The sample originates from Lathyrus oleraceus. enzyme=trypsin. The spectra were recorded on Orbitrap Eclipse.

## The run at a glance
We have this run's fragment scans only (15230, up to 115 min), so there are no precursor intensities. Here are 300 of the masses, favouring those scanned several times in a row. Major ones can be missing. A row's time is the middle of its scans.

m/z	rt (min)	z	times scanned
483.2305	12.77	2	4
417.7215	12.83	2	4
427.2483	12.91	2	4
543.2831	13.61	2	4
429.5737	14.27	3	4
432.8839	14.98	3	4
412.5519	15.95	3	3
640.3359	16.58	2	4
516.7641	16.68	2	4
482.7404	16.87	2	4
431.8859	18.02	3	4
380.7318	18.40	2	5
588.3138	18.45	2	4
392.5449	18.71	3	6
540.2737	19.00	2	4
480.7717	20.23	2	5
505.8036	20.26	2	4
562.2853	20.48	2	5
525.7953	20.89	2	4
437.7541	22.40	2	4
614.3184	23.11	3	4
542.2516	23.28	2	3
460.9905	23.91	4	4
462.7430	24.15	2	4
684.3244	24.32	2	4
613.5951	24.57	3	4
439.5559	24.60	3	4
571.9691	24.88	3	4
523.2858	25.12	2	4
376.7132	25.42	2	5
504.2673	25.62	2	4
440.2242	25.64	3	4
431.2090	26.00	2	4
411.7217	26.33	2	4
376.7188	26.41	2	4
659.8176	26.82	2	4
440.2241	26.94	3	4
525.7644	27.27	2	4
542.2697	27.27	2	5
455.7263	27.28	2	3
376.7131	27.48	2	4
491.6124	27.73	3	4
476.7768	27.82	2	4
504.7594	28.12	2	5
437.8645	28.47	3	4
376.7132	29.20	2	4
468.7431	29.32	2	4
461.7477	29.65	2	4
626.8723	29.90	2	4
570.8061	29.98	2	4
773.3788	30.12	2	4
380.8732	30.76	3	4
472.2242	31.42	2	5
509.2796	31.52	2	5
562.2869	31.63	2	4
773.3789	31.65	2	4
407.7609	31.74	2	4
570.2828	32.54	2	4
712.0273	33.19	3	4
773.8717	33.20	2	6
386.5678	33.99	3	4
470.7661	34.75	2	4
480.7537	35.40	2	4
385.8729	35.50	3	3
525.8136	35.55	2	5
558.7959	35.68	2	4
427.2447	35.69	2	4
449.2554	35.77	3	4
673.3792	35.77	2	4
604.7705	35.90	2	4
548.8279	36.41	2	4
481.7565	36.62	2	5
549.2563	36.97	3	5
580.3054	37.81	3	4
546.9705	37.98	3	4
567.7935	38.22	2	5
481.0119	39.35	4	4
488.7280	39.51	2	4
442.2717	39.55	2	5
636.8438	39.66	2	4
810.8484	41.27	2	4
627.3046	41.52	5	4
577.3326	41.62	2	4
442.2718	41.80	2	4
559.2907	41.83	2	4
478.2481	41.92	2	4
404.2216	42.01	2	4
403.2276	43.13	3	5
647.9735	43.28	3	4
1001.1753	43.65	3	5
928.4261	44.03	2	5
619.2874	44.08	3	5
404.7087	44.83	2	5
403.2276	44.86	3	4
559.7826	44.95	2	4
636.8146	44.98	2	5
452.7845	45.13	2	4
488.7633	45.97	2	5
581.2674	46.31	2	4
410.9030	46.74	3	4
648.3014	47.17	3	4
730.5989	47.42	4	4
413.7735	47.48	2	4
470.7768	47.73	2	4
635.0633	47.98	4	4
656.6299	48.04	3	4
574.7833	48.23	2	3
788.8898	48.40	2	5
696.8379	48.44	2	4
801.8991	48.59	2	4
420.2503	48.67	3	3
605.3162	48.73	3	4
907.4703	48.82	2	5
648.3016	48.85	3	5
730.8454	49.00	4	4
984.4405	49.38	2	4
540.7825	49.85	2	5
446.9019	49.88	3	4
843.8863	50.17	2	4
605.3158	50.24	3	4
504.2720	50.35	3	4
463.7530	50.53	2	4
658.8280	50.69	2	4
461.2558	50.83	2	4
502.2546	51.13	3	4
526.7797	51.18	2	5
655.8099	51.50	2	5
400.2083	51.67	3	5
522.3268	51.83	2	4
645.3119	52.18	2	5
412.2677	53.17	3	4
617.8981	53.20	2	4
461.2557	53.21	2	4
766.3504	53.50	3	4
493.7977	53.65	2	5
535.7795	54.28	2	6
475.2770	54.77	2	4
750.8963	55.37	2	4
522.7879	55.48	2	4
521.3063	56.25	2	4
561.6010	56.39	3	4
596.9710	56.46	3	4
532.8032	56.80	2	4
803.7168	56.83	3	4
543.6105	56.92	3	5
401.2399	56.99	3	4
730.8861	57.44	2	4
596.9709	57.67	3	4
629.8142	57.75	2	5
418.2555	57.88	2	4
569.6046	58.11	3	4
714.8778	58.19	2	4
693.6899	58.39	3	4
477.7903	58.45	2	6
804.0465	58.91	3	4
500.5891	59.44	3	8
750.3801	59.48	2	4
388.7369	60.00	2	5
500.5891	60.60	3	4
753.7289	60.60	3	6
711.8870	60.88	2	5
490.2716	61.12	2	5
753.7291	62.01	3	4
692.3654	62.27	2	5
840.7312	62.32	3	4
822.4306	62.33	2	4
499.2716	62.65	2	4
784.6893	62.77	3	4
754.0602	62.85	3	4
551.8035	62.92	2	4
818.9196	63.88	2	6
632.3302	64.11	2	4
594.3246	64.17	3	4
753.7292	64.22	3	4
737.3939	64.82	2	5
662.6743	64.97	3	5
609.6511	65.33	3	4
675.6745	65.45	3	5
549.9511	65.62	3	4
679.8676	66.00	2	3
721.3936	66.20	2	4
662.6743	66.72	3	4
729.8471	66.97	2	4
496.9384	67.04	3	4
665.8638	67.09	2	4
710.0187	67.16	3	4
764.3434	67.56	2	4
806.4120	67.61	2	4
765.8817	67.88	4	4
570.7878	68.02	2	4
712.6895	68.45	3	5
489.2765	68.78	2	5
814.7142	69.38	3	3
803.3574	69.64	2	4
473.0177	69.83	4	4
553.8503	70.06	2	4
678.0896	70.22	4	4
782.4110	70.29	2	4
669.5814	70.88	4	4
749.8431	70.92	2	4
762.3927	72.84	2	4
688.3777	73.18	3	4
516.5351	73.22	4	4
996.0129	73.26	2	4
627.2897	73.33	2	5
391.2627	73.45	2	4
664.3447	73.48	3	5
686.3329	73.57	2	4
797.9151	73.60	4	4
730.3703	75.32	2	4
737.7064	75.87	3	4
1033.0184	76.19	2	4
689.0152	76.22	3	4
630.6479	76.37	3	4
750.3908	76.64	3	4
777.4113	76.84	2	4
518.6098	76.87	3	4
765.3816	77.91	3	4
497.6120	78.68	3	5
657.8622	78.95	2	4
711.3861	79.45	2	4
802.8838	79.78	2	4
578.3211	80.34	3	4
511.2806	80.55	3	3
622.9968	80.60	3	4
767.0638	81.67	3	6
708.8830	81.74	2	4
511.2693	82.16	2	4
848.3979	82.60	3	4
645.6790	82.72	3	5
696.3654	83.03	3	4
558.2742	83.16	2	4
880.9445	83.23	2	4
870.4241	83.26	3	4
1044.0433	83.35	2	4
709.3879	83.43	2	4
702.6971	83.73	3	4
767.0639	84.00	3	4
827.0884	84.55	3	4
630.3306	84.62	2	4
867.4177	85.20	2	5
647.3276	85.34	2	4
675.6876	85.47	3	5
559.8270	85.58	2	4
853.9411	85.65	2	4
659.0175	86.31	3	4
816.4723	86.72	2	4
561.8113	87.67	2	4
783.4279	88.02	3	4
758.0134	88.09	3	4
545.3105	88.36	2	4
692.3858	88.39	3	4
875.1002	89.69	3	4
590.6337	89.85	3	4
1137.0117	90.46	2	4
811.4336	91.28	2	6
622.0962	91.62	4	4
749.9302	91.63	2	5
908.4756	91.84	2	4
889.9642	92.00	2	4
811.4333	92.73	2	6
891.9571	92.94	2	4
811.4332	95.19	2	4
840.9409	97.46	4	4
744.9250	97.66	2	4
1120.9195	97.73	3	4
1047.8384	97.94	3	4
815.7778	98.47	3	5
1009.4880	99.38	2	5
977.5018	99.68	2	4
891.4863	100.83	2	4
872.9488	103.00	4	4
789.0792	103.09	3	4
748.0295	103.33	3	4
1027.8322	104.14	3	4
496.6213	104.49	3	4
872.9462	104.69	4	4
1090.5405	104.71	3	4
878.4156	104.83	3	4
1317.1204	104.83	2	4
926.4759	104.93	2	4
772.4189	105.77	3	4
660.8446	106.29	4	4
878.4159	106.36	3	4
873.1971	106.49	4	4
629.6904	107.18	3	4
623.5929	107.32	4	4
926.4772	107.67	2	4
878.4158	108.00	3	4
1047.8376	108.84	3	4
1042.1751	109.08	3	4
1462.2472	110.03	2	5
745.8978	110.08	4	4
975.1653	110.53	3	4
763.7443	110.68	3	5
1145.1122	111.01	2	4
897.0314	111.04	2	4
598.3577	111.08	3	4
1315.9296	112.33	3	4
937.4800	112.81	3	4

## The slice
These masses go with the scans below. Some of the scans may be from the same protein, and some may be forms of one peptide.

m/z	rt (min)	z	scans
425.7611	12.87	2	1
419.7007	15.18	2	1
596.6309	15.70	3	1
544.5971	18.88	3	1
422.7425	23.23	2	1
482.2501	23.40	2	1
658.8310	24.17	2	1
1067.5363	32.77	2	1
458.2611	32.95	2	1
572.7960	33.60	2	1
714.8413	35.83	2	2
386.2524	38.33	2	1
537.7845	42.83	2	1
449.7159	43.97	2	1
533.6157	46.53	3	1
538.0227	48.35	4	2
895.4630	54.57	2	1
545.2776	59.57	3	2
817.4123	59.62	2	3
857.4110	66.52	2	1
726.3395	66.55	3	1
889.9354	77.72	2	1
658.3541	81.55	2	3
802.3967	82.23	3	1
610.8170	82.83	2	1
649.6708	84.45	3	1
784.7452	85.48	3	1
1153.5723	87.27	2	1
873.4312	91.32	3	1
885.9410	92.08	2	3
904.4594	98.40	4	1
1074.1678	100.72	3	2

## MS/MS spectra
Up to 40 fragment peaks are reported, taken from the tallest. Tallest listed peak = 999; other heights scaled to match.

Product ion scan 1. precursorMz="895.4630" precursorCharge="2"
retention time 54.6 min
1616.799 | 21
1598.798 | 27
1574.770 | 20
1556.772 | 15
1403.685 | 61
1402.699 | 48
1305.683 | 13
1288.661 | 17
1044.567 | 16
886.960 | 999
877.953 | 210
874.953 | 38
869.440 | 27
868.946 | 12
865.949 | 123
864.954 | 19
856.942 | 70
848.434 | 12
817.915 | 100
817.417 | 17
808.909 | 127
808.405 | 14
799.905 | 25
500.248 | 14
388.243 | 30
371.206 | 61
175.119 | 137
Ion assignments:
* 175.119 = y1 +R
* 388.243 = y3 +GR
* 817.417 = y14^2
* 371.206 = b3 +RVD
* 500.248 = b4 +E
* 1402.699 = b12
* 808.405 = b14^2 +GR
* 1616.799 = y14-NH3
* 808.909 = y14-NH3^2
* 1598.798 = b14-NH3
* 799.905 = b14-NH3^2
* 886.960 = parent-NH3^2
Proposed peptides:
1) RVDELFSTIPEDGRR (good)

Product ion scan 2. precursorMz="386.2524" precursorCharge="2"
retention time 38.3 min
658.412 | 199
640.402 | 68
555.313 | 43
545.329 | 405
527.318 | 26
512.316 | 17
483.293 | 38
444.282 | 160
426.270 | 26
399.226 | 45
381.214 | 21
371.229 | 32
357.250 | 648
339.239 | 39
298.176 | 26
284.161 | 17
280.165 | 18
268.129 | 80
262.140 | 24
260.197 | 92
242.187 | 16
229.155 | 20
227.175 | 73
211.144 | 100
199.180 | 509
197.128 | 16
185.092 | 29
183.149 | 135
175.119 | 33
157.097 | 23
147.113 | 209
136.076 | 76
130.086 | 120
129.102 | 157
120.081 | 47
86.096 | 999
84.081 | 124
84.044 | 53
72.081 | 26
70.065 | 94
Ion assignments:
* 147.113 = y1 +K
* 260.197 = y2 +L
* 357.250 = y3 +P
* 444.282 = y4 +S
* 545.329 = y5 +T
* 658.412 = y6 +L
* 227.175 = b2 +LL
* 129.102 = y1-H2O
* 130.086 = y1-NH3
* 242.187 = y2-H2O
* 339.239 = y3-H2O
* 426.270 = y4-H2O
* 527.318 = y5-H2O
* 640.402 = y6-H2O
* 199.180 = a2
* 157.097 = internal-SP-CO
* 183.149 = internal-PL-CO
* 185.092 = internal-SP
* 211.144 = internal-PL
* 280.165 = internal-SPL-H2O
* 298.176 = internal-SPL
* 399.226 = internal-LTSP
* 70.065 = imm P
* 84.081 = imm K-NH3
* 86.096 = imm L/I
Proposed peptides:
1) LLTSPLK (firm)

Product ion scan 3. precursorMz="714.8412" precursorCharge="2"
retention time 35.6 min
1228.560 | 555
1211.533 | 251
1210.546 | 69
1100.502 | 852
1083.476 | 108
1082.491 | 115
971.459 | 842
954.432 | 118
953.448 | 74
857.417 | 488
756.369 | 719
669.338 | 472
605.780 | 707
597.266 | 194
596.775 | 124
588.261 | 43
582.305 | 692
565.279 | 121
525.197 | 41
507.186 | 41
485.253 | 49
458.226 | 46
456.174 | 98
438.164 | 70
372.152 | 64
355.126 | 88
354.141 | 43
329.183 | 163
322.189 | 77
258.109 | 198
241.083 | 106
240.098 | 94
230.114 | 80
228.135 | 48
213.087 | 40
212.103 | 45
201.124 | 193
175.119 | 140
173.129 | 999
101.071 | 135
Ion assignments:
* 175.119 = y1 +R
* 322.189 = y2 +F
* 485.253 = y3 +Y
* 582.305 = y4 +P
* 669.338 = y5 +S
* 756.369 = y6 +S
* 857.417 = y7 +T
* 971.459 = y8 +N
* 1100.502 = y9 +E
* 1228.560 = y10 +Q
* 201.124 = b2 +TV
* 329.183 = b3 +Q
* 458.226 = b4 +E
* 565.279 = y4-NH3
* 953.448 = y8-H2O
* 954.432 = y8-NH3
* 1082.491 = y9-H2O
* 1083.476 = y9-NH3
* 1210.546 = y10-H2O
* 1211.533 = y10-NH3
* 605.780 = y10-H2O^2
* 173.129 = a2
* 228.135 = internal-VQ
* 230.114 = internal-QE-CO
* 240.098 = internal-QE-H2O
* 258.109 = internal-QE
* 354.141 = internal-QEN-H2O
* 372.152 = internal-QEN
* 101.071 = imm Q
Proposed peptides:
1) TVQENTSSPYFR (firm)

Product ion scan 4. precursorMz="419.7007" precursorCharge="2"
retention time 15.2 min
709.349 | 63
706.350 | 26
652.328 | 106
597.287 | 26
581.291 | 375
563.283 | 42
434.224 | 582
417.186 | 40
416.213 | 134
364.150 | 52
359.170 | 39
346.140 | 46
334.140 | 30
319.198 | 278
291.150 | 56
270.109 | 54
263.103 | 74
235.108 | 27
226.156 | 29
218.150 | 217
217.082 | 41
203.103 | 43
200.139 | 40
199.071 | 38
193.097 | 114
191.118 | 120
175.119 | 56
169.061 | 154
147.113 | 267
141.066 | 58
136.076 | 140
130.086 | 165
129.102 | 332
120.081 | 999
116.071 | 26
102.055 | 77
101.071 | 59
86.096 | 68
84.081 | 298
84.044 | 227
Ion assignments:
* 147.113 = y1 +K
* 218.150 = y2 +A
* 319.198 = y3 +T
* 434.224 = y4 +D
* 581.291 = y5 +F
* 291.150 = y5^2
* 652.328 = y6 +A
* 709.349 = y7 +G
* 129.102 = y1-H2O
* 130.086 = y1-NH3
* 200.139 = y2-H2O
* 416.213 = y4-H2O
* 563.283 = y5-H2O
* 169.061 = b2-H2O
* 102.055 = a1
* 199.071 = internal-DT-H2O
* 217.082 = internal-DT
* 235.108 = internal-FD-CO
* 263.103 = internal-FD
* 334.140 = internal-AFD
* 346.140 = internal-FDT-H2O
* 364.150 = internal-FDT
* 84.044 = imm E-H2O
* 84.081 = imm K-NH3
* 120.081 = imm F
Proposed peptides:
1) EGAFDTAK (firm)

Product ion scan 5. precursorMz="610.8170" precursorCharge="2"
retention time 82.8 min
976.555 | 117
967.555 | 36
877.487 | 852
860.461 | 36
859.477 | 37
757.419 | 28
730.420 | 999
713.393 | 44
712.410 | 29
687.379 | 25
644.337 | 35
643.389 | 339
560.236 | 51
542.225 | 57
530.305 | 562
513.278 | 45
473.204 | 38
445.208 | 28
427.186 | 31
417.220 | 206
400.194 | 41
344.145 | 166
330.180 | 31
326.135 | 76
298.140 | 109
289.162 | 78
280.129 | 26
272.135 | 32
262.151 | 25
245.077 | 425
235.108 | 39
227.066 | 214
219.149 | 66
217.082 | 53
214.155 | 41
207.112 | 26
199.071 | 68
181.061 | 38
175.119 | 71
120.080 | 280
Ion assignments:
* 175.119 = y1 +R
* 289.162 = y2 +N
* 417.220 = y3 +Q
* 530.305 = y4 +L
* 643.389 = y5 +I
* 730.420 = y6 +S
* 877.487 = y7 +F
* 976.555 = y8 +V
* 245.077 = b2 +ED
* 344.145 = b3 +V
* 272.135 = y2-NH3
* 400.194 = y3-NH3
* 513.278 = y4-NH3
* 712.410 = y6-H2O
* 713.393 = y6-NH3
* 859.477 = y7-H2O
* 860.461 = y7-NH3
* 227.066 = b2-H2O
* 326.135 = b3-H2O
* 473.204 = b4-H2O
* 560.236 = b5-H2O
* 217.082 = a2
* 207.112 = internal-FS-CO
* 235.108 = internal-FS
* 120.080 = imm F
Proposed peptides:
1) EDVFSILQNR (firm)

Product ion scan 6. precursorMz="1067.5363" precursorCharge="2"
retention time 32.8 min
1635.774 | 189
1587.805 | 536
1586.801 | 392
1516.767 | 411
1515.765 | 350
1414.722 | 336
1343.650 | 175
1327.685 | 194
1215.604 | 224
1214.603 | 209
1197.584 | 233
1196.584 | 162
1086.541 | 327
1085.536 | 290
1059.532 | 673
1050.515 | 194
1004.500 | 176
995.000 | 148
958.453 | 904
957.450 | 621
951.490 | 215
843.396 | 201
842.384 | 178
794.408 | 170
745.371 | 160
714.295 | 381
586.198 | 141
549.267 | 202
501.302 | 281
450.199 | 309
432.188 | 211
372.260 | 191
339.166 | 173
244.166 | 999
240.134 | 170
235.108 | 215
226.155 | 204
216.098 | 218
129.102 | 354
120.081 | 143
Ion assignments:
* 244.166 = y2 +PK
* 372.260 = y3 +K
* 501.302 = y4 +E
* 745.371 = y6 +ED
* 957.450 = y8 +PD
* 1085.536 = y9 +K
* 235.108 = b2 +FS
* 450.199 = b4 +SQ
* 549.267 = b5 +V
* 129.102 = y1-H2O
* 226.155 = y2-H2O
* 842.384 = y7-H2O
* 1196.584 = y10-NH3
* 432.188 = b4-H2O
* 586.198 = internal-PDEDE
* 714.295 = internal-PDEDEK
* 120.081 = imm F
* 1086.541 = y9 13C
* 1197.584 = y10-NH3 13C
Proposed peptides:
1) FSSQVATSIQKPDEDEKPK (firm)

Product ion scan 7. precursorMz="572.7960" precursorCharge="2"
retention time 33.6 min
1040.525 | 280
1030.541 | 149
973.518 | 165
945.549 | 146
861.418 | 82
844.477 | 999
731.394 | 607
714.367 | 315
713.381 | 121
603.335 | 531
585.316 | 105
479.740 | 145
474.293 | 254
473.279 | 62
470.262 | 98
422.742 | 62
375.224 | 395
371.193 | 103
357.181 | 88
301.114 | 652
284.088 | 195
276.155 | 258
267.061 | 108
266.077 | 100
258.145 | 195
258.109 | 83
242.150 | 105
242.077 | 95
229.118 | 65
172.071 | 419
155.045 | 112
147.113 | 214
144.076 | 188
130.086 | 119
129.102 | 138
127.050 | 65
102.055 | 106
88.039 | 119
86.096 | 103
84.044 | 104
Ion assignments:
* 147.113 = y1 +K
* 276.155 = y2 +E
* 375.224 = y3 +V
* 474.293 = y4 +V
* 603.335 = y5 +E
* 731.394 = y6 +Q
* 844.477 = y7 +L
* 422.742 = y7^2
* 973.518 = y8 +E
* 1030.541 = y9 +G
* 172.071 = b2 +NG
* 301.114 = b3 +E
* 129.102 = y1-H2O
* 130.086 = y1-NH3
* 258.145 = y2-H2O
* 713.381 = y6-H2O
* 714.367 = y6-NH3
* 155.045 = b2-NH3
* 284.088 = b3-NH3
* 144.076 = a2
* 229.118 = internal-EV
* 242.150 = internal-LQ
* 258.109 = internal-QE
* 371.193 = internal-ELQ
* 470.262 = internal-LQEV
* 84.044 = imm E-H2O
* 86.096 = imm L/I
* 102.055 = imm E
Proposed peptides:
1) NGELQEVVEK (firm)

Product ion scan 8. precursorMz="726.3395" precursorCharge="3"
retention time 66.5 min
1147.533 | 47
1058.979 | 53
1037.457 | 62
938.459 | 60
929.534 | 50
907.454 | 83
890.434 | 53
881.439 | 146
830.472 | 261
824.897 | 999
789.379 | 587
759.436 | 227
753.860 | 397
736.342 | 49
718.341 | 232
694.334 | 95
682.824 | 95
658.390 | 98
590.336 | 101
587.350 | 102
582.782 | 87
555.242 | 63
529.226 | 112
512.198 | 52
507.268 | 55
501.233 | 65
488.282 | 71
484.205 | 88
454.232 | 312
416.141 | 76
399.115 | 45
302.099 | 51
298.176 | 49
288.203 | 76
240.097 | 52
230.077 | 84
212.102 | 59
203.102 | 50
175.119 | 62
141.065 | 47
Ion assignments:
* 175.119 = y1 +R
* 694.334 = y5
* 907.454 = y7 +GR
* 454.232 = y7^2
* 582.782 = y10^2 +AAD
* 682.824 = y12^2 +AE
* 718.341 = y13^2 +A
* 753.860 = y14^2 +A
* 789.379 = y15^2 +A
* 824.897 = y16^2 +A
* 881.439 = y17^2 +L
* 938.459 = y18^2 +N
* 302.099 = b3 +ADD
* 416.141 = b4 +N
* 529.226 = b5 +L
* 890.434 = y7-NH3
* 1147.533 = y10-NH3
* 399.115 = b4-NH3
* 512.198 = b5-NH3
* 501.233 = a5
* 230.077 = internal-DN
Proposed peptides:
1) ADDNLAAAAAEAADGRPVYC(cam)R (firm)
Probable second peptide in the scan: TTITM(ox)DKNDPNVATAVAELR (3+, m/z 726.04): b2 203.102, y2 288.203, y4 488.282, y5 587.350, y6 658.390, y7 759.436, y8 830.472

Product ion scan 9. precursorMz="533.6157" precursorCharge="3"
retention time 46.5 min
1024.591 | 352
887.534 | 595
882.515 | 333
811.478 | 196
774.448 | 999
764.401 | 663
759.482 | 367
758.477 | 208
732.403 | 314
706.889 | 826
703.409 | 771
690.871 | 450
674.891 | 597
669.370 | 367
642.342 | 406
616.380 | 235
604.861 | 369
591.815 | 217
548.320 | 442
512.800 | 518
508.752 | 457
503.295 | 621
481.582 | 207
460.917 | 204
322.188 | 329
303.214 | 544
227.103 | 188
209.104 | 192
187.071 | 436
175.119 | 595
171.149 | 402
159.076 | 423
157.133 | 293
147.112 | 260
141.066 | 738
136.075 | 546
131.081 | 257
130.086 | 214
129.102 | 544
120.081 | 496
Ion assignments:
* 175.119 = y1 +R
* 303.214 = y2 +K
* 503.295 = y4 +AE
* 616.380 = y5 +L
* 703.409 = y6 +S
* 774.448 = y7 +A
* 887.534 = y8 +L
* 1024.591 = y9 +H
* 512.800 = y9^2
* 548.320 = y10^2 +A
* 604.861 = y11^2 +I
* 706.889 = y13^2 +GM(ox)
* 764.401 = y14^2 +D
* 187.071 = b2 +AD
* 669.370 = y12-H2O^2
* 674.891 = y13-CH4SO^2
* 732.403 = y14-CH4SO^2
* 159.076 = a2
* 209.104 = internal-AH
* 322.188 = internal-IAH
Proposed peptides:
1) ADGM(ox)IAHLASLAEKR (firm)

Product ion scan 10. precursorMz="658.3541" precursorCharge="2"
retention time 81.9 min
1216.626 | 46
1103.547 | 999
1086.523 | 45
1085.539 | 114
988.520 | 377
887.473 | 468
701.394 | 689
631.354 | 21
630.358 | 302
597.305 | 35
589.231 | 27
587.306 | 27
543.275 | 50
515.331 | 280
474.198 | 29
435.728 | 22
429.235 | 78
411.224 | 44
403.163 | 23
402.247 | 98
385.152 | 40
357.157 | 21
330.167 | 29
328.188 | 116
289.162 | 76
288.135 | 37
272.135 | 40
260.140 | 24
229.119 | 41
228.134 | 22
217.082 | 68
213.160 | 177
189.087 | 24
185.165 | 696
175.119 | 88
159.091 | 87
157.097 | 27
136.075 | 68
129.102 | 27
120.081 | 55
Ion assignments: -
Proposed peptides: none found

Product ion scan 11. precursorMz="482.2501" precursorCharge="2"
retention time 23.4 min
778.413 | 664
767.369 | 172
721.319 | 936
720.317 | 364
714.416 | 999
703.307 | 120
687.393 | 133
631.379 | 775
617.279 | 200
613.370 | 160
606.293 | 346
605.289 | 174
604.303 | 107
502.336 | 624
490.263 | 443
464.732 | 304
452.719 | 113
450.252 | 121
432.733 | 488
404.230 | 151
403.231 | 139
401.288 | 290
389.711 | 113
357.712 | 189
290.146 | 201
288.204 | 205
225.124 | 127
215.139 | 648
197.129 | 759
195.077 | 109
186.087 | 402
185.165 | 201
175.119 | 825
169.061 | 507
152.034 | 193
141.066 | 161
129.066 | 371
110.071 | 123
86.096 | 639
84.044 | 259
Ion assignments:
* 175.119 = y1 +R
* 288.204 = y2 +L
* 401.288 = y3 +L
* 502.336 = y4 +T
* 631.379 = y5 +E
* 778.413 = y6 +M(ox)
* 389.711 = y6^2
* 186.087 = b2 +GQ
* 613.370 = y5-H2O
* 714.416 = y6-CH4SO
* 357.712 = y6-CH4SO^2
* 169.061 = b2-NH3
* 450.252 = parent-CH4SO^2
* 84.044 = imm E-H2O
* 86.096 = imm L/I
Proposed peptides:
1) GQM(ox)ETLLR (firm)

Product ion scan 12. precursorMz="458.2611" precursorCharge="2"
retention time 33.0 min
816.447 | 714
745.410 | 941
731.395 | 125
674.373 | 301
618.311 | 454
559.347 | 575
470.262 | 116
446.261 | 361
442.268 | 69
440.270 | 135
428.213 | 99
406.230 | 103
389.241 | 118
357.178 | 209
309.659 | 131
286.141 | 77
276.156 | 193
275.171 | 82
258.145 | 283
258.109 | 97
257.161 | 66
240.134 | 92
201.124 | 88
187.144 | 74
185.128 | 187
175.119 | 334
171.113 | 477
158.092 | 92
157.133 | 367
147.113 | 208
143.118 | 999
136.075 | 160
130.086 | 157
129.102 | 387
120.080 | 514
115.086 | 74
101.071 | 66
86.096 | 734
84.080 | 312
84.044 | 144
Ion assignments:
* 147.113 = y1 +K
* 276.156 = y2 +E
* 389.241 = y3 +L
* 446.261 = y4 +G
* 559.347 = y5 +I
* 674.373 = y6 +D
* 745.410 = y7 +A
* 816.447 = y8 +A
* 171.113 = b2 +VA
* 357.178 = b4 +AD
* 470.262 = b5 +I
* 129.102 = y1-H2O
* 130.086 = y1-NH3
* 258.145 = y2-H2O
* 143.118 = a2
* 442.268 = a5
* 258.109 = internal-AAD
* 286.141 = internal-DIG
* 84.044 = imm E-H2O
* 84.080 = imm K-NH3
* 86.096 = imm L/I
Proposed peptides:
1) VAADIGLEK (firm)

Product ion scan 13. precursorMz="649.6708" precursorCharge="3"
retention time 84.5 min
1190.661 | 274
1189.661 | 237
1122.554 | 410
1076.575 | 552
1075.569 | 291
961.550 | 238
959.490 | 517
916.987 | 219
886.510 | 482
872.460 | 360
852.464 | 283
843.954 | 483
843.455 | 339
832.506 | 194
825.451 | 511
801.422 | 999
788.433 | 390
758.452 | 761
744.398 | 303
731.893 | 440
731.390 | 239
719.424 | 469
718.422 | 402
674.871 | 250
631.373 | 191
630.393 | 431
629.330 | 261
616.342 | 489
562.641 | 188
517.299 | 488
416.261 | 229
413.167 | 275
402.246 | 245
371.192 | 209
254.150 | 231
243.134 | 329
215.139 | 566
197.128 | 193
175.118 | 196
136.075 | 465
Ion assignments:
* 175.118 = y1 +R
* 402.246 = y3 +QV
* 616.342 = y5 +VD
* 744.398 = y6 +Q
* 801.422 = y7 +G
* 872.460 = y8 +A
* 959.490 = y9 +S
* 1122.554 = y10 +Y
* 254.150 = b3 +GPV
* 629.330 = b6 +IFD
* 825.451 = b8 +PV
* 136.075 = imm Y
Proposed peptides:
1) GPVIFDPVYSAGQVDQVR (firm)

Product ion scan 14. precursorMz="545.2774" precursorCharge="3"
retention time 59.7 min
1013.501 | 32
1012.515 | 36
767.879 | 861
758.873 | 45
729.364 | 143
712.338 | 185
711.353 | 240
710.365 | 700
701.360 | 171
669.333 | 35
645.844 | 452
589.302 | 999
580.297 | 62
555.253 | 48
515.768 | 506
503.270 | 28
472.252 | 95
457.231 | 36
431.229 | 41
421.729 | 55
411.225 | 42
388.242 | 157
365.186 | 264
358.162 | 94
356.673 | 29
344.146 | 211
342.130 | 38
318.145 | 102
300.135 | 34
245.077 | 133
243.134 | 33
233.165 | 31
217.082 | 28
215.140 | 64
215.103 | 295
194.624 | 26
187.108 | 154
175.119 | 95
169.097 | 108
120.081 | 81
Relative to scan 1, the neutral mass is about 156.10 Da lighter. The peaks in common include that scan's y1 and y3. Shifted by that mass: that scan's b3 to 215.103 (b2 here), b4 to 344.146 (b3 here).
Ion assignments:
* 175.119 = y1 +R
* 388.242 = y3 +GR
* 194.624 = y3^2
* 503.270 = y4 +D
* 729.364 = y6 +PE
* 365.186 = y6^2
* 421.729 = y7^2 +I
* 472.252 = y8^2 +T
* 515.768 = y9^2 +S
* 589.302 = y10^2 +F
* 645.844 = y11^2 +L
* 710.365 = y12^2 +E
* 767.879 = y13^2 +D
* 215.103 = b2 +VD
* 344.146 = b3 +E
* 457.231 = b4 +L
* 243.134 = y4-H2O^2
* 711.353 = y6-H2O
* 712.338 = y6-NH3
* 356.673 = y6-NH3^2
* 1012.515 = y9-H2O
* 1013.501 = y9-NH3
* 580.297 = y10-H2O^2
* 701.360 = y12-H2O^2
* 758.873 = y13-H2O^2
* 187.108 = a2
* 215.140 = internal-TI
* 217.082 = internal-DE-CO
* 245.077 = internal-DE
* 342.130 = internal-PED
* 358.162 = internal-DEL
* 555.253 = internal-PEDGR
* 120.081 = imm F
Proposed peptides:
1) VDELFSTIPEDGRR (firm)

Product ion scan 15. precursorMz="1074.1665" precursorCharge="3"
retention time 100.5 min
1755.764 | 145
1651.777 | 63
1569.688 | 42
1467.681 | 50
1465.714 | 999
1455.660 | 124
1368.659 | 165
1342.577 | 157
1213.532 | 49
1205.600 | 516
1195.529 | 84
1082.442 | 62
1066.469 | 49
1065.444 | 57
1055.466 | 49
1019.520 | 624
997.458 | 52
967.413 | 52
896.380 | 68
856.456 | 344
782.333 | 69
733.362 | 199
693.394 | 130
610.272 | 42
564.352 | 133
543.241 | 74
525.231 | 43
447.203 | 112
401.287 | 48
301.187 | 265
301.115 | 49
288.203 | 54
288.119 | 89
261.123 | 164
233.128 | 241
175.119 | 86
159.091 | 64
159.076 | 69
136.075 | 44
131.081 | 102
Ion assignments:
* 175.119 = y1 +R
* 288.203 = y2 +I
* 401.287 = y3 +L
* 564.352 = y4 +Y
* 693.394 = y5 +E
* 856.456 = y6 +Y
* 1019.520 = y7 +Y
* 1205.600 = y8 +W
* 1368.659 = y9 +Y
* 1465.714 = y10 +P
* 733.362 = y10^2
* 1651.777 = y12 +GE
* 159.076 = b2 +SA
* 288.119 = b3 +E
* 997.458 = b10
* 1213.532 = b12 +TD
* 1342.577 = b13 +E
* 1455.660 = b14 +I
* 1755.764 = b17 +NGE
* 543.241 = b6-H2O
* 1195.529 = b12-H2O
* 131.081 = a2
* 233.128 = internal-PY-CO
* 261.123 = internal-PY
* 301.115 = internal-NGE
* 447.203 = internal-PYW
* 136.075 = imm Y
* 159.091 = imm W
Proposed peptides:
1) SAESSVLDAHTDEINGEPYWYYEYLIR (firm)

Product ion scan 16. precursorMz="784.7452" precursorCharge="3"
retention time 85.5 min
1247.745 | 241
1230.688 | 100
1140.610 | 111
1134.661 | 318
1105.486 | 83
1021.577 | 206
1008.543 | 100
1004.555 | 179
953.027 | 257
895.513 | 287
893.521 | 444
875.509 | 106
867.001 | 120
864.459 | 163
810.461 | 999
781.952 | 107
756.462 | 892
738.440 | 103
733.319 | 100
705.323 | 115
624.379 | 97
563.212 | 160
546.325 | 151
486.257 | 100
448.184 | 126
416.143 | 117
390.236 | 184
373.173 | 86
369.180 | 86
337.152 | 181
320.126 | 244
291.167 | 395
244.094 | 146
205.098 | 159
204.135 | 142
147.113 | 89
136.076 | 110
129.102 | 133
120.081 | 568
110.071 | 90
Ion assignments:
* 147.113 = y1 +K
* 204.135 = y2 +G
* 291.167 = y3 +S
* 390.236 = y4 +V
* 546.325 = y6 +GV
* 756.462 = y8 +PL
* 893.521 = y9 +H
* 1021.577 = y10 +Q
* 1134.661 = y11 +L
* 1247.745 = y12 +L
* 624.379 = y12^2
* 738.440 = y14^2 +EV
* 781.952 = y15^2 +S
* 810.461 = y16^2 +G
* 867.001 = y17^2 +I
* 895.513 = y18^2 +G
* 953.027 = y19^2 +D
* 205.098 = b2 +FG
* 320.126 = b3 +D
* 448.184 = b4 +Q
* 563.212 = b5 +D
* 733.319 = b7 +GI
* 1105.486 = b11
* 129.102 = y1-H2O
* 875.509 = y9-H2O
* 1004.555 = y10-NH3
* 1008.543 = y20-NH3^2
* 705.323 = a7
* 244.094 = internal-DQ
* 373.173 = internal-GSEV
* 416.143 = internal-GDQD
* 110.071 = imm H
* 120.081 = imm F
Proposed peptides:
1) FGDQDGIGSEVLLQHPLGVVSGK (firm)

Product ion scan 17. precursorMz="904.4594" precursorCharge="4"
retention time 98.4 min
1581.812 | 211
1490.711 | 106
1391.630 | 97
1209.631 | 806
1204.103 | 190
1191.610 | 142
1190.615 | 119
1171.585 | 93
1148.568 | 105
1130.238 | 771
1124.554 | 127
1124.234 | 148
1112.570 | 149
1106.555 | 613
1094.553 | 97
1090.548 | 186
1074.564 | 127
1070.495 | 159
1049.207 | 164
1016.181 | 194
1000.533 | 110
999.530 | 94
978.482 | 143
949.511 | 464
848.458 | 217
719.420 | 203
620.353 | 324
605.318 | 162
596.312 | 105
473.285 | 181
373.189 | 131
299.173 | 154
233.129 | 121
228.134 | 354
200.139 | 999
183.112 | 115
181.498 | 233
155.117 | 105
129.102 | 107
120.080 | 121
Ion assignments:
* 473.285 = y4
* 620.353 = y5 +F
* 719.420 = y6 +V
* 848.458 = y7 +E
* 949.511 = y8 +T
* 1112.570 = y9 +Y
* 1209.631 = y10 +P
* 605.318 = y10^2
* 1581.812 = y13 +PFQ
* 228.134 = b2 +NL
* 299.173 = b3 +A
* 1094.553 = y9-H2O
* 1191.610 = y10-H2O
* 596.312 = y10-H2O^2
* 200.139 = a2
* 373.189 = internal-PFQ
* 120.080 = imm F
Proposed peptides:
1) NLAGDVIGTRTEFEDVKSTPFQPYTEVFGLQR (good)

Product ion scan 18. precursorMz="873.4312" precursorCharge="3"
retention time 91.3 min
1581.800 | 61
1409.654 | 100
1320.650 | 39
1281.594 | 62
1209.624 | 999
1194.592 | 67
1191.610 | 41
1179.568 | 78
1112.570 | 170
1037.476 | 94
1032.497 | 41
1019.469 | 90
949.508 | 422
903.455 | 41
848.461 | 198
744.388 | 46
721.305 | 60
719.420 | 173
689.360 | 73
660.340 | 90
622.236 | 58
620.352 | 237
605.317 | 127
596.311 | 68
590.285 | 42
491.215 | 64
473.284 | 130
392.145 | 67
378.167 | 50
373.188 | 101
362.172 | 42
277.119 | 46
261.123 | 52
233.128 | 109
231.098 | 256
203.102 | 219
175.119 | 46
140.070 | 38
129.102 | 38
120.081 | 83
Against scan 17, this peptide measures about 996.54 Da lighter. Shared peaks include scan 17's y5, y6, y7, y8, y9, y10, y10^2 and y13.
Ion assignments:
* 175.119 = y1 +R
* 473.284 = y4 +GLQ
* 620.352 = y5 +F
* 719.420 = y6 +V
* 848.461 = y7 +E
* 949.508 = y8 +T
* 1112.570 = y9 +Y
* 1209.624 = y10 +P
* 605.317 = y10^2
* 1581.800 = y13 +PFQ
* 1194.592 = y20^2
* 231.098 = b2 +TE
* 378.167 = b3 +F
* 622.236 = b5 +ED
* 721.305 = b6 +V
* 1037.476 = b9 +KST
* 1281.594 = b11 +PF
* 1409.654 = b12 +Q
* 1191.610 = y10-H2O
* 596.311 = y10-H2O^2
* 1320.650 = y11-NH3
* 660.340 = y11-H2O^2
* 1019.469 = b9-H2O
* 203.102 = a2
* 233.128 = internal-PY-CO
* 261.123 = internal-PY
* 277.119 = internal-EF
* 362.172 = internal-PYT
* 373.188 = internal-PFQ
* 392.145 = internal-FED
* 491.215 = internal-FEDV
* 590.285 = internal-PYTEV
* 120.081 = imm F
Proposed peptides:
1) TEFEDVKSTPFQPYTEVFGLQR (firm)

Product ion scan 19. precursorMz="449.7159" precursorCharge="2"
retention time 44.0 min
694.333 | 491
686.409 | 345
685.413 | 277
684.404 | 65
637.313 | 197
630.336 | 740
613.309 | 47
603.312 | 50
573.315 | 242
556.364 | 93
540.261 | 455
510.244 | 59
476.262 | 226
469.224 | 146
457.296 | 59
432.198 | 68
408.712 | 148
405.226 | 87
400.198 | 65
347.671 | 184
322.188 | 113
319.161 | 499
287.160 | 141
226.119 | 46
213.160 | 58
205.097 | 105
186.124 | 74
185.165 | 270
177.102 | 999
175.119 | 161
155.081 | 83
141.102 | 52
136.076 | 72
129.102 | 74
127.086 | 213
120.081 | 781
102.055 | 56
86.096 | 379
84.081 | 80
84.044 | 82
Ion assignments:
* 175.119 = y1 +R
* 322.188 = y2 +F
* 469.224 = y3 +M(ox)
* 540.261 = y4 +A
* 637.313 = y5 +P
* 319.161 = y5^2
* 694.333 = y6 +G
* 347.671 = y6^2
* 205.097 = b2 +GF
* 405.226 = y3-CH4SO
* 476.262 = y4-CH4SO
* 573.315 = y5-CH4SO
* 287.160 = y5-CH4SO^2
* 630.336 = y6-CH4SO
* 177.102 = a2
* 127.086 = internal-GP-CO
* 155.081 = internal-GP
* 226.119 = internal-GPA
* 120.081 = imm F
Proposed peptides:
1) GFGPAM(ox)FR (firm)

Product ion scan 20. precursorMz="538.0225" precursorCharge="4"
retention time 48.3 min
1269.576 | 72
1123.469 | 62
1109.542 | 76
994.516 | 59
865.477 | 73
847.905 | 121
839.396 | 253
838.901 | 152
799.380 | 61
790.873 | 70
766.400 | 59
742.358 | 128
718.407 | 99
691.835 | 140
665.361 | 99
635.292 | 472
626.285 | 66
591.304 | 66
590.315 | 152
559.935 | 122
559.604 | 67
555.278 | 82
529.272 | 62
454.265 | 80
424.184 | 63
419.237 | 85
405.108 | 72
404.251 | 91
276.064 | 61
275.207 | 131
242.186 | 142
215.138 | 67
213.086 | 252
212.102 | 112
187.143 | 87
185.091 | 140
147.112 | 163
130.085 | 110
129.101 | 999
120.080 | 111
Ion assignments: -
Proposed peptides: none found

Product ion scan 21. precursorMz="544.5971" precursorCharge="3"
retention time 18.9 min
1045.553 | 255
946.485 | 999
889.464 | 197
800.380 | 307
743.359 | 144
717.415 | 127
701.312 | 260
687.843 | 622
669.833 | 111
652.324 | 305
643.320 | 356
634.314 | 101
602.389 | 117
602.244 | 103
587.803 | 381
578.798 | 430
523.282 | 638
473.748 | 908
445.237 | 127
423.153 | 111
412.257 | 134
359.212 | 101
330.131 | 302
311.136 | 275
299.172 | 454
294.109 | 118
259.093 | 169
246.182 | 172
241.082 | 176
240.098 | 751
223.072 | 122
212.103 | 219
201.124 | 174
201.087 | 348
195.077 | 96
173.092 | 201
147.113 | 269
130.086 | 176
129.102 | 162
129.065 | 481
Ion assignments:
* 147.113 = y1 +K
* 246.182 = y2 +V
* 602.389 = y5 +KEV
* 717.415 = y6 +D
* 359.212 = y6^2
* 889.464 = y8 +GD
* 445.237 = y8^2
* 946.485 = y9 +G
* 473.748 = y9^2
* 1045.553 = y10 +V
* 523.282 = y10^2
* 587.803 = y11^2 +E
* 652.324 = y12^2 +E
* 687.843 = y13^2 +A
* 129.102 = y1-H2O
* 130.086 = y1-NH3
* 578.798 = y11-H2O^2
* 643.320 = y12-H2O^2
* 743.359 = y14-NH3^2
* 240.098 = b2-H2O
* 241.082 = b2-NH3
* 311.136 = b3-H2O
* 173.092 = internal-AE-CO
* 201.087 = internal-AE
* 259.093 = internal-EE
* 330.131 = internal-AEE
Proposed peptides:
1) EQAEEVGGDDKEVVK (firm)

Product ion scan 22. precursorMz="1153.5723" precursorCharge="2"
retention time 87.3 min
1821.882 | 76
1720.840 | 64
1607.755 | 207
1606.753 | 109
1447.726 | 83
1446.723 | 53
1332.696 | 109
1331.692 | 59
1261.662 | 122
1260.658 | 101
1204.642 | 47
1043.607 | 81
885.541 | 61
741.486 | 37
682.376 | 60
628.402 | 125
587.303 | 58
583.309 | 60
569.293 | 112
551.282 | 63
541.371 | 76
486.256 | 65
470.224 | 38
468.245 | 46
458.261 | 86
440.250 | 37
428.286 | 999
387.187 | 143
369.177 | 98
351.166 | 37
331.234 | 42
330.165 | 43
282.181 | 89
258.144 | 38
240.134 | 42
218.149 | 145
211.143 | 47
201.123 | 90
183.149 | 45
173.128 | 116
Ion assignments:
* 218.149 = y2 +AK
* 331.234 = y3 +L
* 428.286 = y4 +P
* 541.371 = y5 +I
* 628.402 = y6 +S
* 741.486 = y7 +L
* 885.541 = y9 +GS
* 1043.607 = y11 +GT
* 1260.658 = y13 +GC(cam)
* 1331.692 = y14 +A
* 1446.723 = y15 +D
* 1606.753 = y16 +C(cam)
* 201.123 = b2 +SL
* 330.165 = b3 +E
* 387.187 = b4 +G
* 486.256 = b5 +V
* 587.303 = b6 +T
* 369.177 = b4-H2O
* 468.245 = b5-H2O
* 569.293 = b6-H2O
* 682.376 = b7-H2O
* 173.128 = a2
* 458.261 = a5
* 183.149 = internal-IP-CO
* 211.143 = internal-IP
* 240.134 = internal-GVT-H2O
* 258.144 = internal-GVT
* 282.181 = internal-PLA
* 1261.662 = y13 13C
* 1447.726 = y15 13C
* 1607.755 = y16 13C
Proposed peptides:
1) SLEGVTIC(cam)DAGC(cam)GTGSLSIPLAK (firm)

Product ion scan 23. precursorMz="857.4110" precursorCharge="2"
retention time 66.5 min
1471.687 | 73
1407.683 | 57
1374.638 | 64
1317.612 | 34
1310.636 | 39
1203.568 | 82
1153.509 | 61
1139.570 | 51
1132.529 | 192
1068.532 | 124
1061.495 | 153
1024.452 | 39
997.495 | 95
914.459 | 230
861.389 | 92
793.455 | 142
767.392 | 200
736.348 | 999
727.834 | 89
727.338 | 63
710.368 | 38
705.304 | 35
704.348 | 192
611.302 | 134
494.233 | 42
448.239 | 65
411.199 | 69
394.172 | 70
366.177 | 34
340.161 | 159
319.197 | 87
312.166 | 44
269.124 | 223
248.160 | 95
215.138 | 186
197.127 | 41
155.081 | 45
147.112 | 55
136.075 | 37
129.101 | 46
Ion assignments:
* 147.112 = y1 +K
* 248.160 = y2 +T
* 319.197 = y3 +A
* 448.239 = y4 +E
* 611.302 = y5 +Y
* 710.368 = y6 +V
* 767.392 = y7 +G
* 914.459 = y8 +F
* 1061.495 = y9 +M(ox)
* 1132.529 = y10 +A
* 1203.568 = y11 +A
* 1317.612 = y12 +N
* 1374.638 = y13 +G
* 1471.687 = y14 +P
* 736.348 = y14^2
* 129.101 = y1-H2O
* 997.495 = y9-CH4SO
* 1068.532 = y10-CH4SO
* 1139.570 = y11-CH4SO
* 1310.636 = y13-CH4SO
* 1407.683 = y14-CH4SO
* 704.348 = y14-CH4SO^2
* 727.338 = y14-H2O^2
* 727.834 = y14-NH3^2
* 215.138 = a2
* 155.081 = internal-PG
* 269.124 = internal-PGN
* 340.161 = internal-PGNA
* 411.199 = internal-PGNAA
* 136.075 = imm Y
Proposed peptides:
1) EIPGNAAM(ox)FGVYEATK (firm)

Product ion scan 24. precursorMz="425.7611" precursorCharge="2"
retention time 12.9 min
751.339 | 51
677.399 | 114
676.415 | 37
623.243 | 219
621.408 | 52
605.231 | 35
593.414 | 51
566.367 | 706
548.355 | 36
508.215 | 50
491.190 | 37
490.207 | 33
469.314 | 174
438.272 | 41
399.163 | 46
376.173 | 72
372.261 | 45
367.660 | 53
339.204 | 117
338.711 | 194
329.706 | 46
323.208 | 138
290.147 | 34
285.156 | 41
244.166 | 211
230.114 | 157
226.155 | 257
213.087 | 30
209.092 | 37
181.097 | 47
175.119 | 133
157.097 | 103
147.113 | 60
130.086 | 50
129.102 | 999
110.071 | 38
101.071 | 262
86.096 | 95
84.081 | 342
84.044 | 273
Ion assignments:
* 147.113 = y1 +K
* 244.166 = y2 +P
* 372.261 = y3 +K
* 469.314 = y4 +P
* 566.367 = y5 +P
* 157.097 = b2 +GV
* 285.156 = b3 +Q
* 130.086 = y1-NH3
* 226.155 = y2-H2O
* 677.399 = y6-NH3
* 339.204 = y6-NH3^2
* 129.102 = a2
* 323.208 = internal-PPK
* 84.044 = imm Q-NH3
* 84.081 = imm K-NH3
* 101.071 = imm Q
Proposed peptides:
1) GVQPPKPK (firm)

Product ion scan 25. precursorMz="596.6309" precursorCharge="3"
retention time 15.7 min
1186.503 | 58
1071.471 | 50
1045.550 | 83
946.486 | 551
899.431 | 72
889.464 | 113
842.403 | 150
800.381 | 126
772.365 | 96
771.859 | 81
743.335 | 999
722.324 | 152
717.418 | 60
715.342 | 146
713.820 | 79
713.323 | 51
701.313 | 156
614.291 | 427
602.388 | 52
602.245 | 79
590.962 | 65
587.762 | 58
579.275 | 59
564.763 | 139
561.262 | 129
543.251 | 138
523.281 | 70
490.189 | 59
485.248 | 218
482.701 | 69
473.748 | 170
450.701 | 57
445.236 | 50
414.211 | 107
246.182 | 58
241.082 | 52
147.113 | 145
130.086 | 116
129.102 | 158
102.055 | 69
Compared with scan 21, the neutral mass is about 156.10 Da heavier. Shared peaks include scan 21's y5, y6, y8, y8^2, y9, y9^2, y10 and y10^2.
Ion assignments:
* 147.113 = y1 +K
* 246.182 = y2 +V
* 602.388 = y5 +KEV
* 717.418 = y6 +D
* 889.464 = y8 +GD
* 445.236 = y8^2
* 946.486 = y9 +G
* 473.748 = y9^2
* 1045.550 = y10 +V
* 523.281 = y10^2
* 414.211 = b3 +REQ
* 485.248 = b4 +A
* 614.291 = b5 +E
* 743.335 = b6 +E
* 842.403 = b7 +V
* 899.431 = b8 +G
* 1071.471 = b10 +GD
* 1186.503 = b11 +D
* 722.324 = b13^2 +KE
* 771.859 = b14^2 +V
* 129.102 = y1-H2O
* 130.086 = y1-NH3
* 713.323 = b13-H2O^2
* 715.342 = a6
* 590.962 = parent-NH3^3
* 102.055 = imm E
* 713.820 = b13-H2O^2 13C
* 772.365 = b14^2 13C
Proposed peptides:
1) REQAEEVGGDDKEVVK (firm)

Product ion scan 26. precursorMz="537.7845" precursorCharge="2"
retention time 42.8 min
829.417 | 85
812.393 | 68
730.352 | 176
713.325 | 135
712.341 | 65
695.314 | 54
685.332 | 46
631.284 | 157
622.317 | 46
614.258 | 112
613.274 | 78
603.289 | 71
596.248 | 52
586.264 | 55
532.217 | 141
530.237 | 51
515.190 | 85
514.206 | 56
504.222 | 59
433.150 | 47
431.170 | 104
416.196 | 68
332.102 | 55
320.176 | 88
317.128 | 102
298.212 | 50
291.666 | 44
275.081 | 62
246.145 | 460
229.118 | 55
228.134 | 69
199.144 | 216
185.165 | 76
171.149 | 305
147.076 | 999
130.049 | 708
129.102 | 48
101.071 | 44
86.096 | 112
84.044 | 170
Ion assignments:
* 147.076 = y1 +Q
* 246.145 = y2 +V
* 199.144 = b2 +VV
* 298.212 = b3 +V
* 730.352 = b7
* 829.417 = b8 +V
* 130.049 = y1-NH3
* 228.134 = y2-H2O
* 229.118 = y2-NH3
* 712.341 = b7-H2O
* 713.325 = b7-NH3
* 812.393 = b8-NH3
* 171.149 = a2
* 275.081 = internal-NC(cam)
* 317.128 = internal-C(cam)GV
* 332.102 = internal-NC(cam)G
* 416.196 = internal-C(cam)GVV
* 431.170 = internal-NC(cam)GV
* 433.150 = internal-TNC(cam)G
* 84.044 = imm Q-NH3
* 101.071 = imm Q
Proposed peptides:
1) VVVTNC(cam)GVVQ (firm)

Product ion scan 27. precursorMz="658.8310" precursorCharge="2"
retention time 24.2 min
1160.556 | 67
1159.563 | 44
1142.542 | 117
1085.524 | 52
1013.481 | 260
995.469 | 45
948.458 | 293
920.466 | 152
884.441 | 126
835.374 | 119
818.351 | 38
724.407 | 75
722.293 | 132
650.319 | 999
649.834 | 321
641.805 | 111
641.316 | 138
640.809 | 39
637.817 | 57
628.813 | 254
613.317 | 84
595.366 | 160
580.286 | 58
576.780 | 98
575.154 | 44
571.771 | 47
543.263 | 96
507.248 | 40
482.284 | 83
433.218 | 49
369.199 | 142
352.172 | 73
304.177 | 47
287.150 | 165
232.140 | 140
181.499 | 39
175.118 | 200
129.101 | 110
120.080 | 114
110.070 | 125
Ion assignments:
* 175.118 = y1 +R
* 232.140 = y2 +G
* 369.199 = y3 +H
* 482.284 = y4 +I
* 595.366 = y5 +L
* 724.407 = y6 +E
* 884.441 = y7 +C(cam)
* 1013.481 = y8 +E
* 507.248 = y8^2
* 304.177 = b2 +FR
* 433.218 = b3 +E
* 722.293 = b5 +C(cam)E
* 835.374 = b6 +L
* 948.458 = b7 +I
* 1085.524 = b8 +H
* 543.263 = b8^2
* 1142.542 = b9 +G
* 571.771 = b9^2
* 352.172 = y3-NH3
* 995.469 = y8-H2O
* 576.780 = y9-NH3^2
* 287.150 = b2-NH3
* 818.351 = b6-NH3
* 920.466 = a7
* 650.319 = parent-NH3^2
* 110.070 = imm H
* 120.080 = imm F
Proposed peptides:
1) FREC(cam)ELIHGR (firm)

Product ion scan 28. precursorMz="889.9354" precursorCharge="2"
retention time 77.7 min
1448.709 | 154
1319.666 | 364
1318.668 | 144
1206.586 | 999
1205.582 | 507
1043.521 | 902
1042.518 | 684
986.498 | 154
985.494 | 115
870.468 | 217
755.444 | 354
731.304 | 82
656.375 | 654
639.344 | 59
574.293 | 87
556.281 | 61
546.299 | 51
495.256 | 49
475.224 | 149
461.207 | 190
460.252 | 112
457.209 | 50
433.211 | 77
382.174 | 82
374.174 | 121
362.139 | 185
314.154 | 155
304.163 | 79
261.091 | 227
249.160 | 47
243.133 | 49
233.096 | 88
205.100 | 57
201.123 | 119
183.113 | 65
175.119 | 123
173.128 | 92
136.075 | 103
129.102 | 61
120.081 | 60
Ion assignments:
* 175.119 = y1 +R
* 304.163 = y2 +E
* 460.252 = y4 +GV
* 656.375 = y6 +PV
* 755.444 = y7 +V
* 870.468 = y8 +D
* 985.494 = y9 +D
* 1042.518 = y10 +G
* 1205.582 = y11 +Y
* 1318.668 = y12 +L
* 201.123 = b2 +VT
* 461.207 = b4 +ME
* 574.293 = b5 +L
* 639.344 = y6-NH3
* 183.113 = b2-H2O
* 314.154 = b3-H2O
* 556.281 = b5-H2O
* 173.128 = a2
* 433.211 = a4
* 546.299 = a5
* 205.100 = internal-TM-CO
* 233.096 = internal-TM
* 243.133 = internal-EL
* 261.091 = internal-ME
* 362.139 = internal-TME
* 374.174 = internal-MEL
* 475.224 = internal-TMEL
* 136.075 = imm Y
Proposed peptides:
1) VTMELYGDDVPVGVER (firm)

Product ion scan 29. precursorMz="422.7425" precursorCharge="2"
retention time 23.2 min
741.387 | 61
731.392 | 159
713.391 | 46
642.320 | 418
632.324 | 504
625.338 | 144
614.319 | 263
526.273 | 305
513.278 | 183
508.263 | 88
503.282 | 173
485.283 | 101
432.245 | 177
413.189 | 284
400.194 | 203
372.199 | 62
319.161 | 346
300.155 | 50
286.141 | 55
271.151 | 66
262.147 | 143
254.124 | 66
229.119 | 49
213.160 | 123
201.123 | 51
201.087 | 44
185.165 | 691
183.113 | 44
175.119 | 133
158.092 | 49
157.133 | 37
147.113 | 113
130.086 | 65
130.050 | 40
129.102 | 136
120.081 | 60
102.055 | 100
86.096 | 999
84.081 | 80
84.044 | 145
Ion assignments:
* 147.113 = y1 +K
* 319.161 = y3 +GD
* 432.245 = y4 +I
* 503.282 = y5 +A
* 632.324 = y6 +E
* 731.392 = y7 +V
* 213.160 = b2 +LV
* 129.102 = y1-H2O
* 130.086 = y1-NH3
* 614.319 = y6-H2O
* 185.165 = a2
* 201.087 = internal-EA
* 201.123 = internal-VE-CO
* 229.119 = internal-VE
* 286.141 = internal-IGD
* 300.155 = internal-VEA
* 84.044 = imm E-H2O
* 84.081 = imm K-NH3
* 86.096 = imm L/I
* 102.055 = imm E
Proposed peptides:
1) LVEAIGDK (firm)

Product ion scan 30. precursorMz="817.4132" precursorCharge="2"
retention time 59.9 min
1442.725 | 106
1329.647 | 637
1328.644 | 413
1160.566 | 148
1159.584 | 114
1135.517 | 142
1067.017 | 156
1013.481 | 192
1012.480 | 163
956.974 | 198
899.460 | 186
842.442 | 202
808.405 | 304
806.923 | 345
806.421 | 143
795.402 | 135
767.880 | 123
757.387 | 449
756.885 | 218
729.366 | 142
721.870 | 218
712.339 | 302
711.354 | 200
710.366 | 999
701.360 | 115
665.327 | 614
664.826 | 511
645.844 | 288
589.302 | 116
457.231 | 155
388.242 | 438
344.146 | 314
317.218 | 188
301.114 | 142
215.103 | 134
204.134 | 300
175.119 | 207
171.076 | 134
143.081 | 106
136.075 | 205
The same neutral mass as scan 14, at another charge and at about the same time. Shared peaks include that scan's b4, y1, y3, y6, y10^2, y11^2, y12^2 and y13^2.
Ion assignments:
* 175.119 = y1 +R
* 388.242 = y3 +GR
* 729.366 = y6 +PED
* 842.442 = y7 +I
* 589.302 = y10^2 +FST
* 645.844 = y11^2 +L
* 710.366 = y12^2 +E
* 767.880 = y13^2 +D
* 215.103 = b2 +VD
* 344.146 = b3 +E
* 457.231 = b4 +L
* 711.354 = y6-H2O
* 712.339 = y6-NH3
* 1159.584 = y10-H2O
* 1160.566 = y10-NH3
* 701.360 = y12-H2O^2
* 808.405 = parent-H2O^2
Proposed peptides:
1) VDELFSTIPEDGRR (firm)

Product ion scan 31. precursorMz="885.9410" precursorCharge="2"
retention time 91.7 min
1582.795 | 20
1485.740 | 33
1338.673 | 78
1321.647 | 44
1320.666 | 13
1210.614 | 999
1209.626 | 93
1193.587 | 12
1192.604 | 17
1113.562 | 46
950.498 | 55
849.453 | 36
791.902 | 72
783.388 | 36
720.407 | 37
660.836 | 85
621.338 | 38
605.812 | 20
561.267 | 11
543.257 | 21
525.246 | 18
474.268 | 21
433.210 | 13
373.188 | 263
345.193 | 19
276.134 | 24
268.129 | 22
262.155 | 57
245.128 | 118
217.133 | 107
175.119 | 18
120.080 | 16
Ion assignments:
* 175.119 = y1 +R
* 474.268 = y4 +GLQ(deam)
* 621.338 = y5 +F
* 720.407 = y6 +V
* 849.453 = y7 +E
* 950.498 = y8 +T
* 1113.562 = y9 +Y
* 1210.614 = y10 +P
* 605.812 = y10^2
* 1338.673 = y11 +Q
* 1485.740 = y12 +F
* 1582.795 = y13 +P
* 791.902 = y13^2
* 433.210 = b4
* 561.267 = b5 +Q
* 1192.604 = y10-H2O
* 1193.587 = y10-NH3
* 1320.666 = y11-H2O
* 1321.647 = y11-NH3
* 660.836 = y11-H2O^2
* 783.388 = y13-NH3^2
* 268.129 = b3-H2O
* 543.257 = b5-H2O
* 217.133 = internal-PF-CO
* 245.128 = internal-PF
* 276.134 = internal-FQ
* 373.188 = internal-PFQ
* 120.080 = imm F
Proposed peptides:
1) STPFQPYTEVFGLQ(deam)R (good)

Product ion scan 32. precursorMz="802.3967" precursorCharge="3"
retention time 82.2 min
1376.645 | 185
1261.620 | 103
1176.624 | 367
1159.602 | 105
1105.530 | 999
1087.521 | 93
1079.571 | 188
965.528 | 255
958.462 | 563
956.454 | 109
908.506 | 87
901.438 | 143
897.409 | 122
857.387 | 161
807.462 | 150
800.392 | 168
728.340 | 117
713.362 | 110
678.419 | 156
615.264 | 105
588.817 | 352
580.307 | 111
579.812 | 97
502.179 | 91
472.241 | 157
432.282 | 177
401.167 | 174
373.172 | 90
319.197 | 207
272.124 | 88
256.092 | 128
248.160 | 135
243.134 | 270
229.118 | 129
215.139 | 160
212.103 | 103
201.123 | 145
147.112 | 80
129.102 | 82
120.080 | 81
Ion assignments:
* 147.112 = y1 +K
* 248.160 = y2 +T
* 319.197 = y3 +A
* 432.282 = y4 +I
* 678.419 = y6 +FV
* 807.462 = y7 +E
* 908.506 = y8 +T
* 965.528 = y9 +G
* 1079.571 = y10 +N
* 1176.624 = y11 +P
* 588.817 = y11^2
* 243.134 = b2 +LE
* 728.340 = b6
* 857.387 = b7 +E
* 956.454 = b8 +V
* 129.102 = y1-H2O
* 1159.602 = y11-NH3
* 579.812 = y11-H2O^2
* 580.307 = y11-NH3^2
* 215.139 = a2
* 212.103 = internal-PN
* 373.172 = internal-VGTD
* 502.179 = internal-DQEE
* 120.080 = imm F
Proposed peptides:
1) LEIDQEEVGTDPNGTEFVIATK (firm)
Probable second peptide in the scan: VEDGVFGTSGGFGFTK (2+, m/z 802.88): b2 229.118, b4 401.167, y7 713.362, y8 800.392, y9 901.438, y10 958.462, y11 1105.530, y13 1261.620, y14 1376.645

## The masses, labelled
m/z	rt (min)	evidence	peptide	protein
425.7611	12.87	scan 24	GVQPPKPK	Protein SUPPRESSOR OF QUENCHING 1 (A0A9D4XT53)
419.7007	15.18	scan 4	EGAFDTAK	Protein SUPPRESSOR OF QUENCHING 1 (A0A9D4XT53)
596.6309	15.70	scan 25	REQAEEVGGDDKEVVK	Magnesium-protoporphyrin IX methyltransferase C-terminal domain-containing protein (A0A9D4VH96)
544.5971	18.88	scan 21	EQAEEVGGDDKEVVK	Magnesium-protoporphyrin IX methyltransferase C-terminal domain-containing protein (A0A9D4VH96)
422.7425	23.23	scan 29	LVEAIGDK	Zinc metalloprotease egy1 (A0A9D5B2Z6)
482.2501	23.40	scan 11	GQM(ox)ETLLR	Mitochondrial carnitine/acylcarnitine carrier-like protein (A0A9D5B751)
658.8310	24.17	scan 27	FREC(cam)ELIHGR	Chlorophyll a-b binding protein, chloroplastic (A0A9D5A3V3)
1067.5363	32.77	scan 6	FSSQVATSIQKPDEDEKPK	NAD(P)-binding domain-containing protein (A0A9D4ZZT6)
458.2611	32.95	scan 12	VAADIGLEK	prolycopene isomerase (A0A9D4W8L5)
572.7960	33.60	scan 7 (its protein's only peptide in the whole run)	NGELQEVVEK	Monothiol glutaredoxin-S14 (A0A9D4XWX3) (rests on one peptide)
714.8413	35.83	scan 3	TVQENTSSPYFR	PPIase cyclophilin-type domain-containing protein (A0A9D4XD10)
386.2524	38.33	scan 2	LLTSPLK	Protein SUPPRESSOR OF QUENCHING 1 (A0A9D4XT53)
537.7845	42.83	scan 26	VVVTNC(cam)GVVQ	PPIase cyclophilin-type domain-containing protein (A0A9D4XD10)
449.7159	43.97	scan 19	GFGPAM(ox)FR	Mitochondrial carnitine/acylcarnitine carrier-like protein (A0A9D5B751)
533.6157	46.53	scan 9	ADGM(ox)IAHLASLAEKR	Magnesium-protoporphyrin IX methyltransferase C-terminal domain-containing protein (A0A9D4VH96)
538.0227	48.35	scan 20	unlabelled	-
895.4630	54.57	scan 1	RVDELFSTIPEDGRR	NAD(P)-binding domain-containing protein (A0A9D4ZZT6)
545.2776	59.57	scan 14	VDELFSTIPEDGRR	NAD(P)-binding domain-containing protein (A0A9D4ZZT6)
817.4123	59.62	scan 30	VDELFSTIPEDGRR	NAD(P)-binding domain-containing protein (A0A9D4ZZT6)
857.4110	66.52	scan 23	EIPGNAAM(ox)FGVYEATK	Mitochondrial carnitine/acylcarnitine carrier-like protein (A0A9D5B751)
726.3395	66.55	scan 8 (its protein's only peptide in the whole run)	ADDNLAAAAAEAADGRPVYC(cam)R	Protein CONSERVED IN THE GREEN LINEAGE AND DIATOMS 27 (A0A9D4YI69) (rests on one peptide)
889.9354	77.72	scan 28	VTMELYGDDVPVGVER	PPIase cyclophilin-type domain-containing protein (A0A9D4XD10)
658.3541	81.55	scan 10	unlabelled	-
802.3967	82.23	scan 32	LEIDQEEVGTDPNGTEFVIATK	PPIase cyclophilin-type domain-containing protein (A0A9D4XD10)
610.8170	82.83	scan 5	EDVFSILQNR	Zinc metalloprotease egy1 (A0A9D5B2Z6)
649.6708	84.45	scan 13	GPVIFDPVYSAGQVDQVR	Uroporphyrinogen decarboxylase (A0A9D4WWA2)
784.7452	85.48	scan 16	FGDQDGIGSEVLLQHPLGVVSGK	Protein SUPPRESSOR OF QUENCHING 1 (A0A9D4XT53)
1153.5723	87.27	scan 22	SLEGVTIC(cam)DAGC(cam)GTGSLSIPLAK	Magnesium-protoporphyrin IX methyltransferase C-terminal domain-containing protein (A0A9D4VH96)
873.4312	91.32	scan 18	TEFEDVKSTPFQPYTEVFGLQR	Chlorophyll a-b binding protein, chloroplastic (A0A9D5A3V3)
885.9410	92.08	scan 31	STPFQPYTEVFGLQ(deam)R	Chlorophyll a-b binding protein, chloroplastic (A0A9D5A3V3)
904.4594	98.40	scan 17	NLAGDVIGTRTEFEDVKSTPFQPYTEVFGLQR	Chlorophyll a-b binding protein, chloroplastic (A0A9D5A3V3)
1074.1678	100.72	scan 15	SAESSVLDAHTDEINGEPYWYYEYLIR	PsbP domain-containing protein 5 (A0A9D5AFB2)

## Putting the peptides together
- Scans 1, 6, 14 and 30: 3 peptides of NAD(P)-binding domain-containing protein (KIW84_075688, A0A9D4ZZT6). These scans cover residues 343-357 and 420-438 of its 503 residues.
- Scans 2, 4, 16 and 24: 4 peptides of Protein SUPPRESSOR OF QUENCHING 1 (KIW84_030628, A0A9D4XT53). These scans cover residues 645-651, 874-896, 984-991 and 1108-1115 of its 1139 residues.
- Scans 3, 26, 28 and 32: 4 peptides of PPIase cyclophilin-type domain-containing protein (KIW84_041491, A0A9D4XD10). These scans cover residues 114-129, 226-247, 277-288 and 312-321 of its 321 residues.
- Scans 5 and 29: 2 peptides of Zinc metalloprotease egy1 (KIW84_032921, A0A9D5B2Z6). These scans cover residues 170-187 of its 537 residues.
- Scans 9, 21, 22 and 25: 4 peptides of Magnesium-protoporphyrin IX methyltransferase C-terminal domain-containing protein (KIW84_071032, A0A9D4VH96). These scans cover residues 86-101, 149-171 and 234-248 of its 319 residues.
- Scans 11, 19 and 23: 3 peptides of Mitochondrial carnitine/acylcarnitine carrier-like protein (KIW84_023946, A0A9D5B751). These scans cover residues 88-95, 181-196 and 270-277 of its 297 residues.
- Scans 17, 18, 27 and 31: 4 peptides of Chlorophyll a-b binding protein, chloroplastic (KIW84_076717, A0A9D5A3V3). These scans cover residues 105-146 of its 291 residues.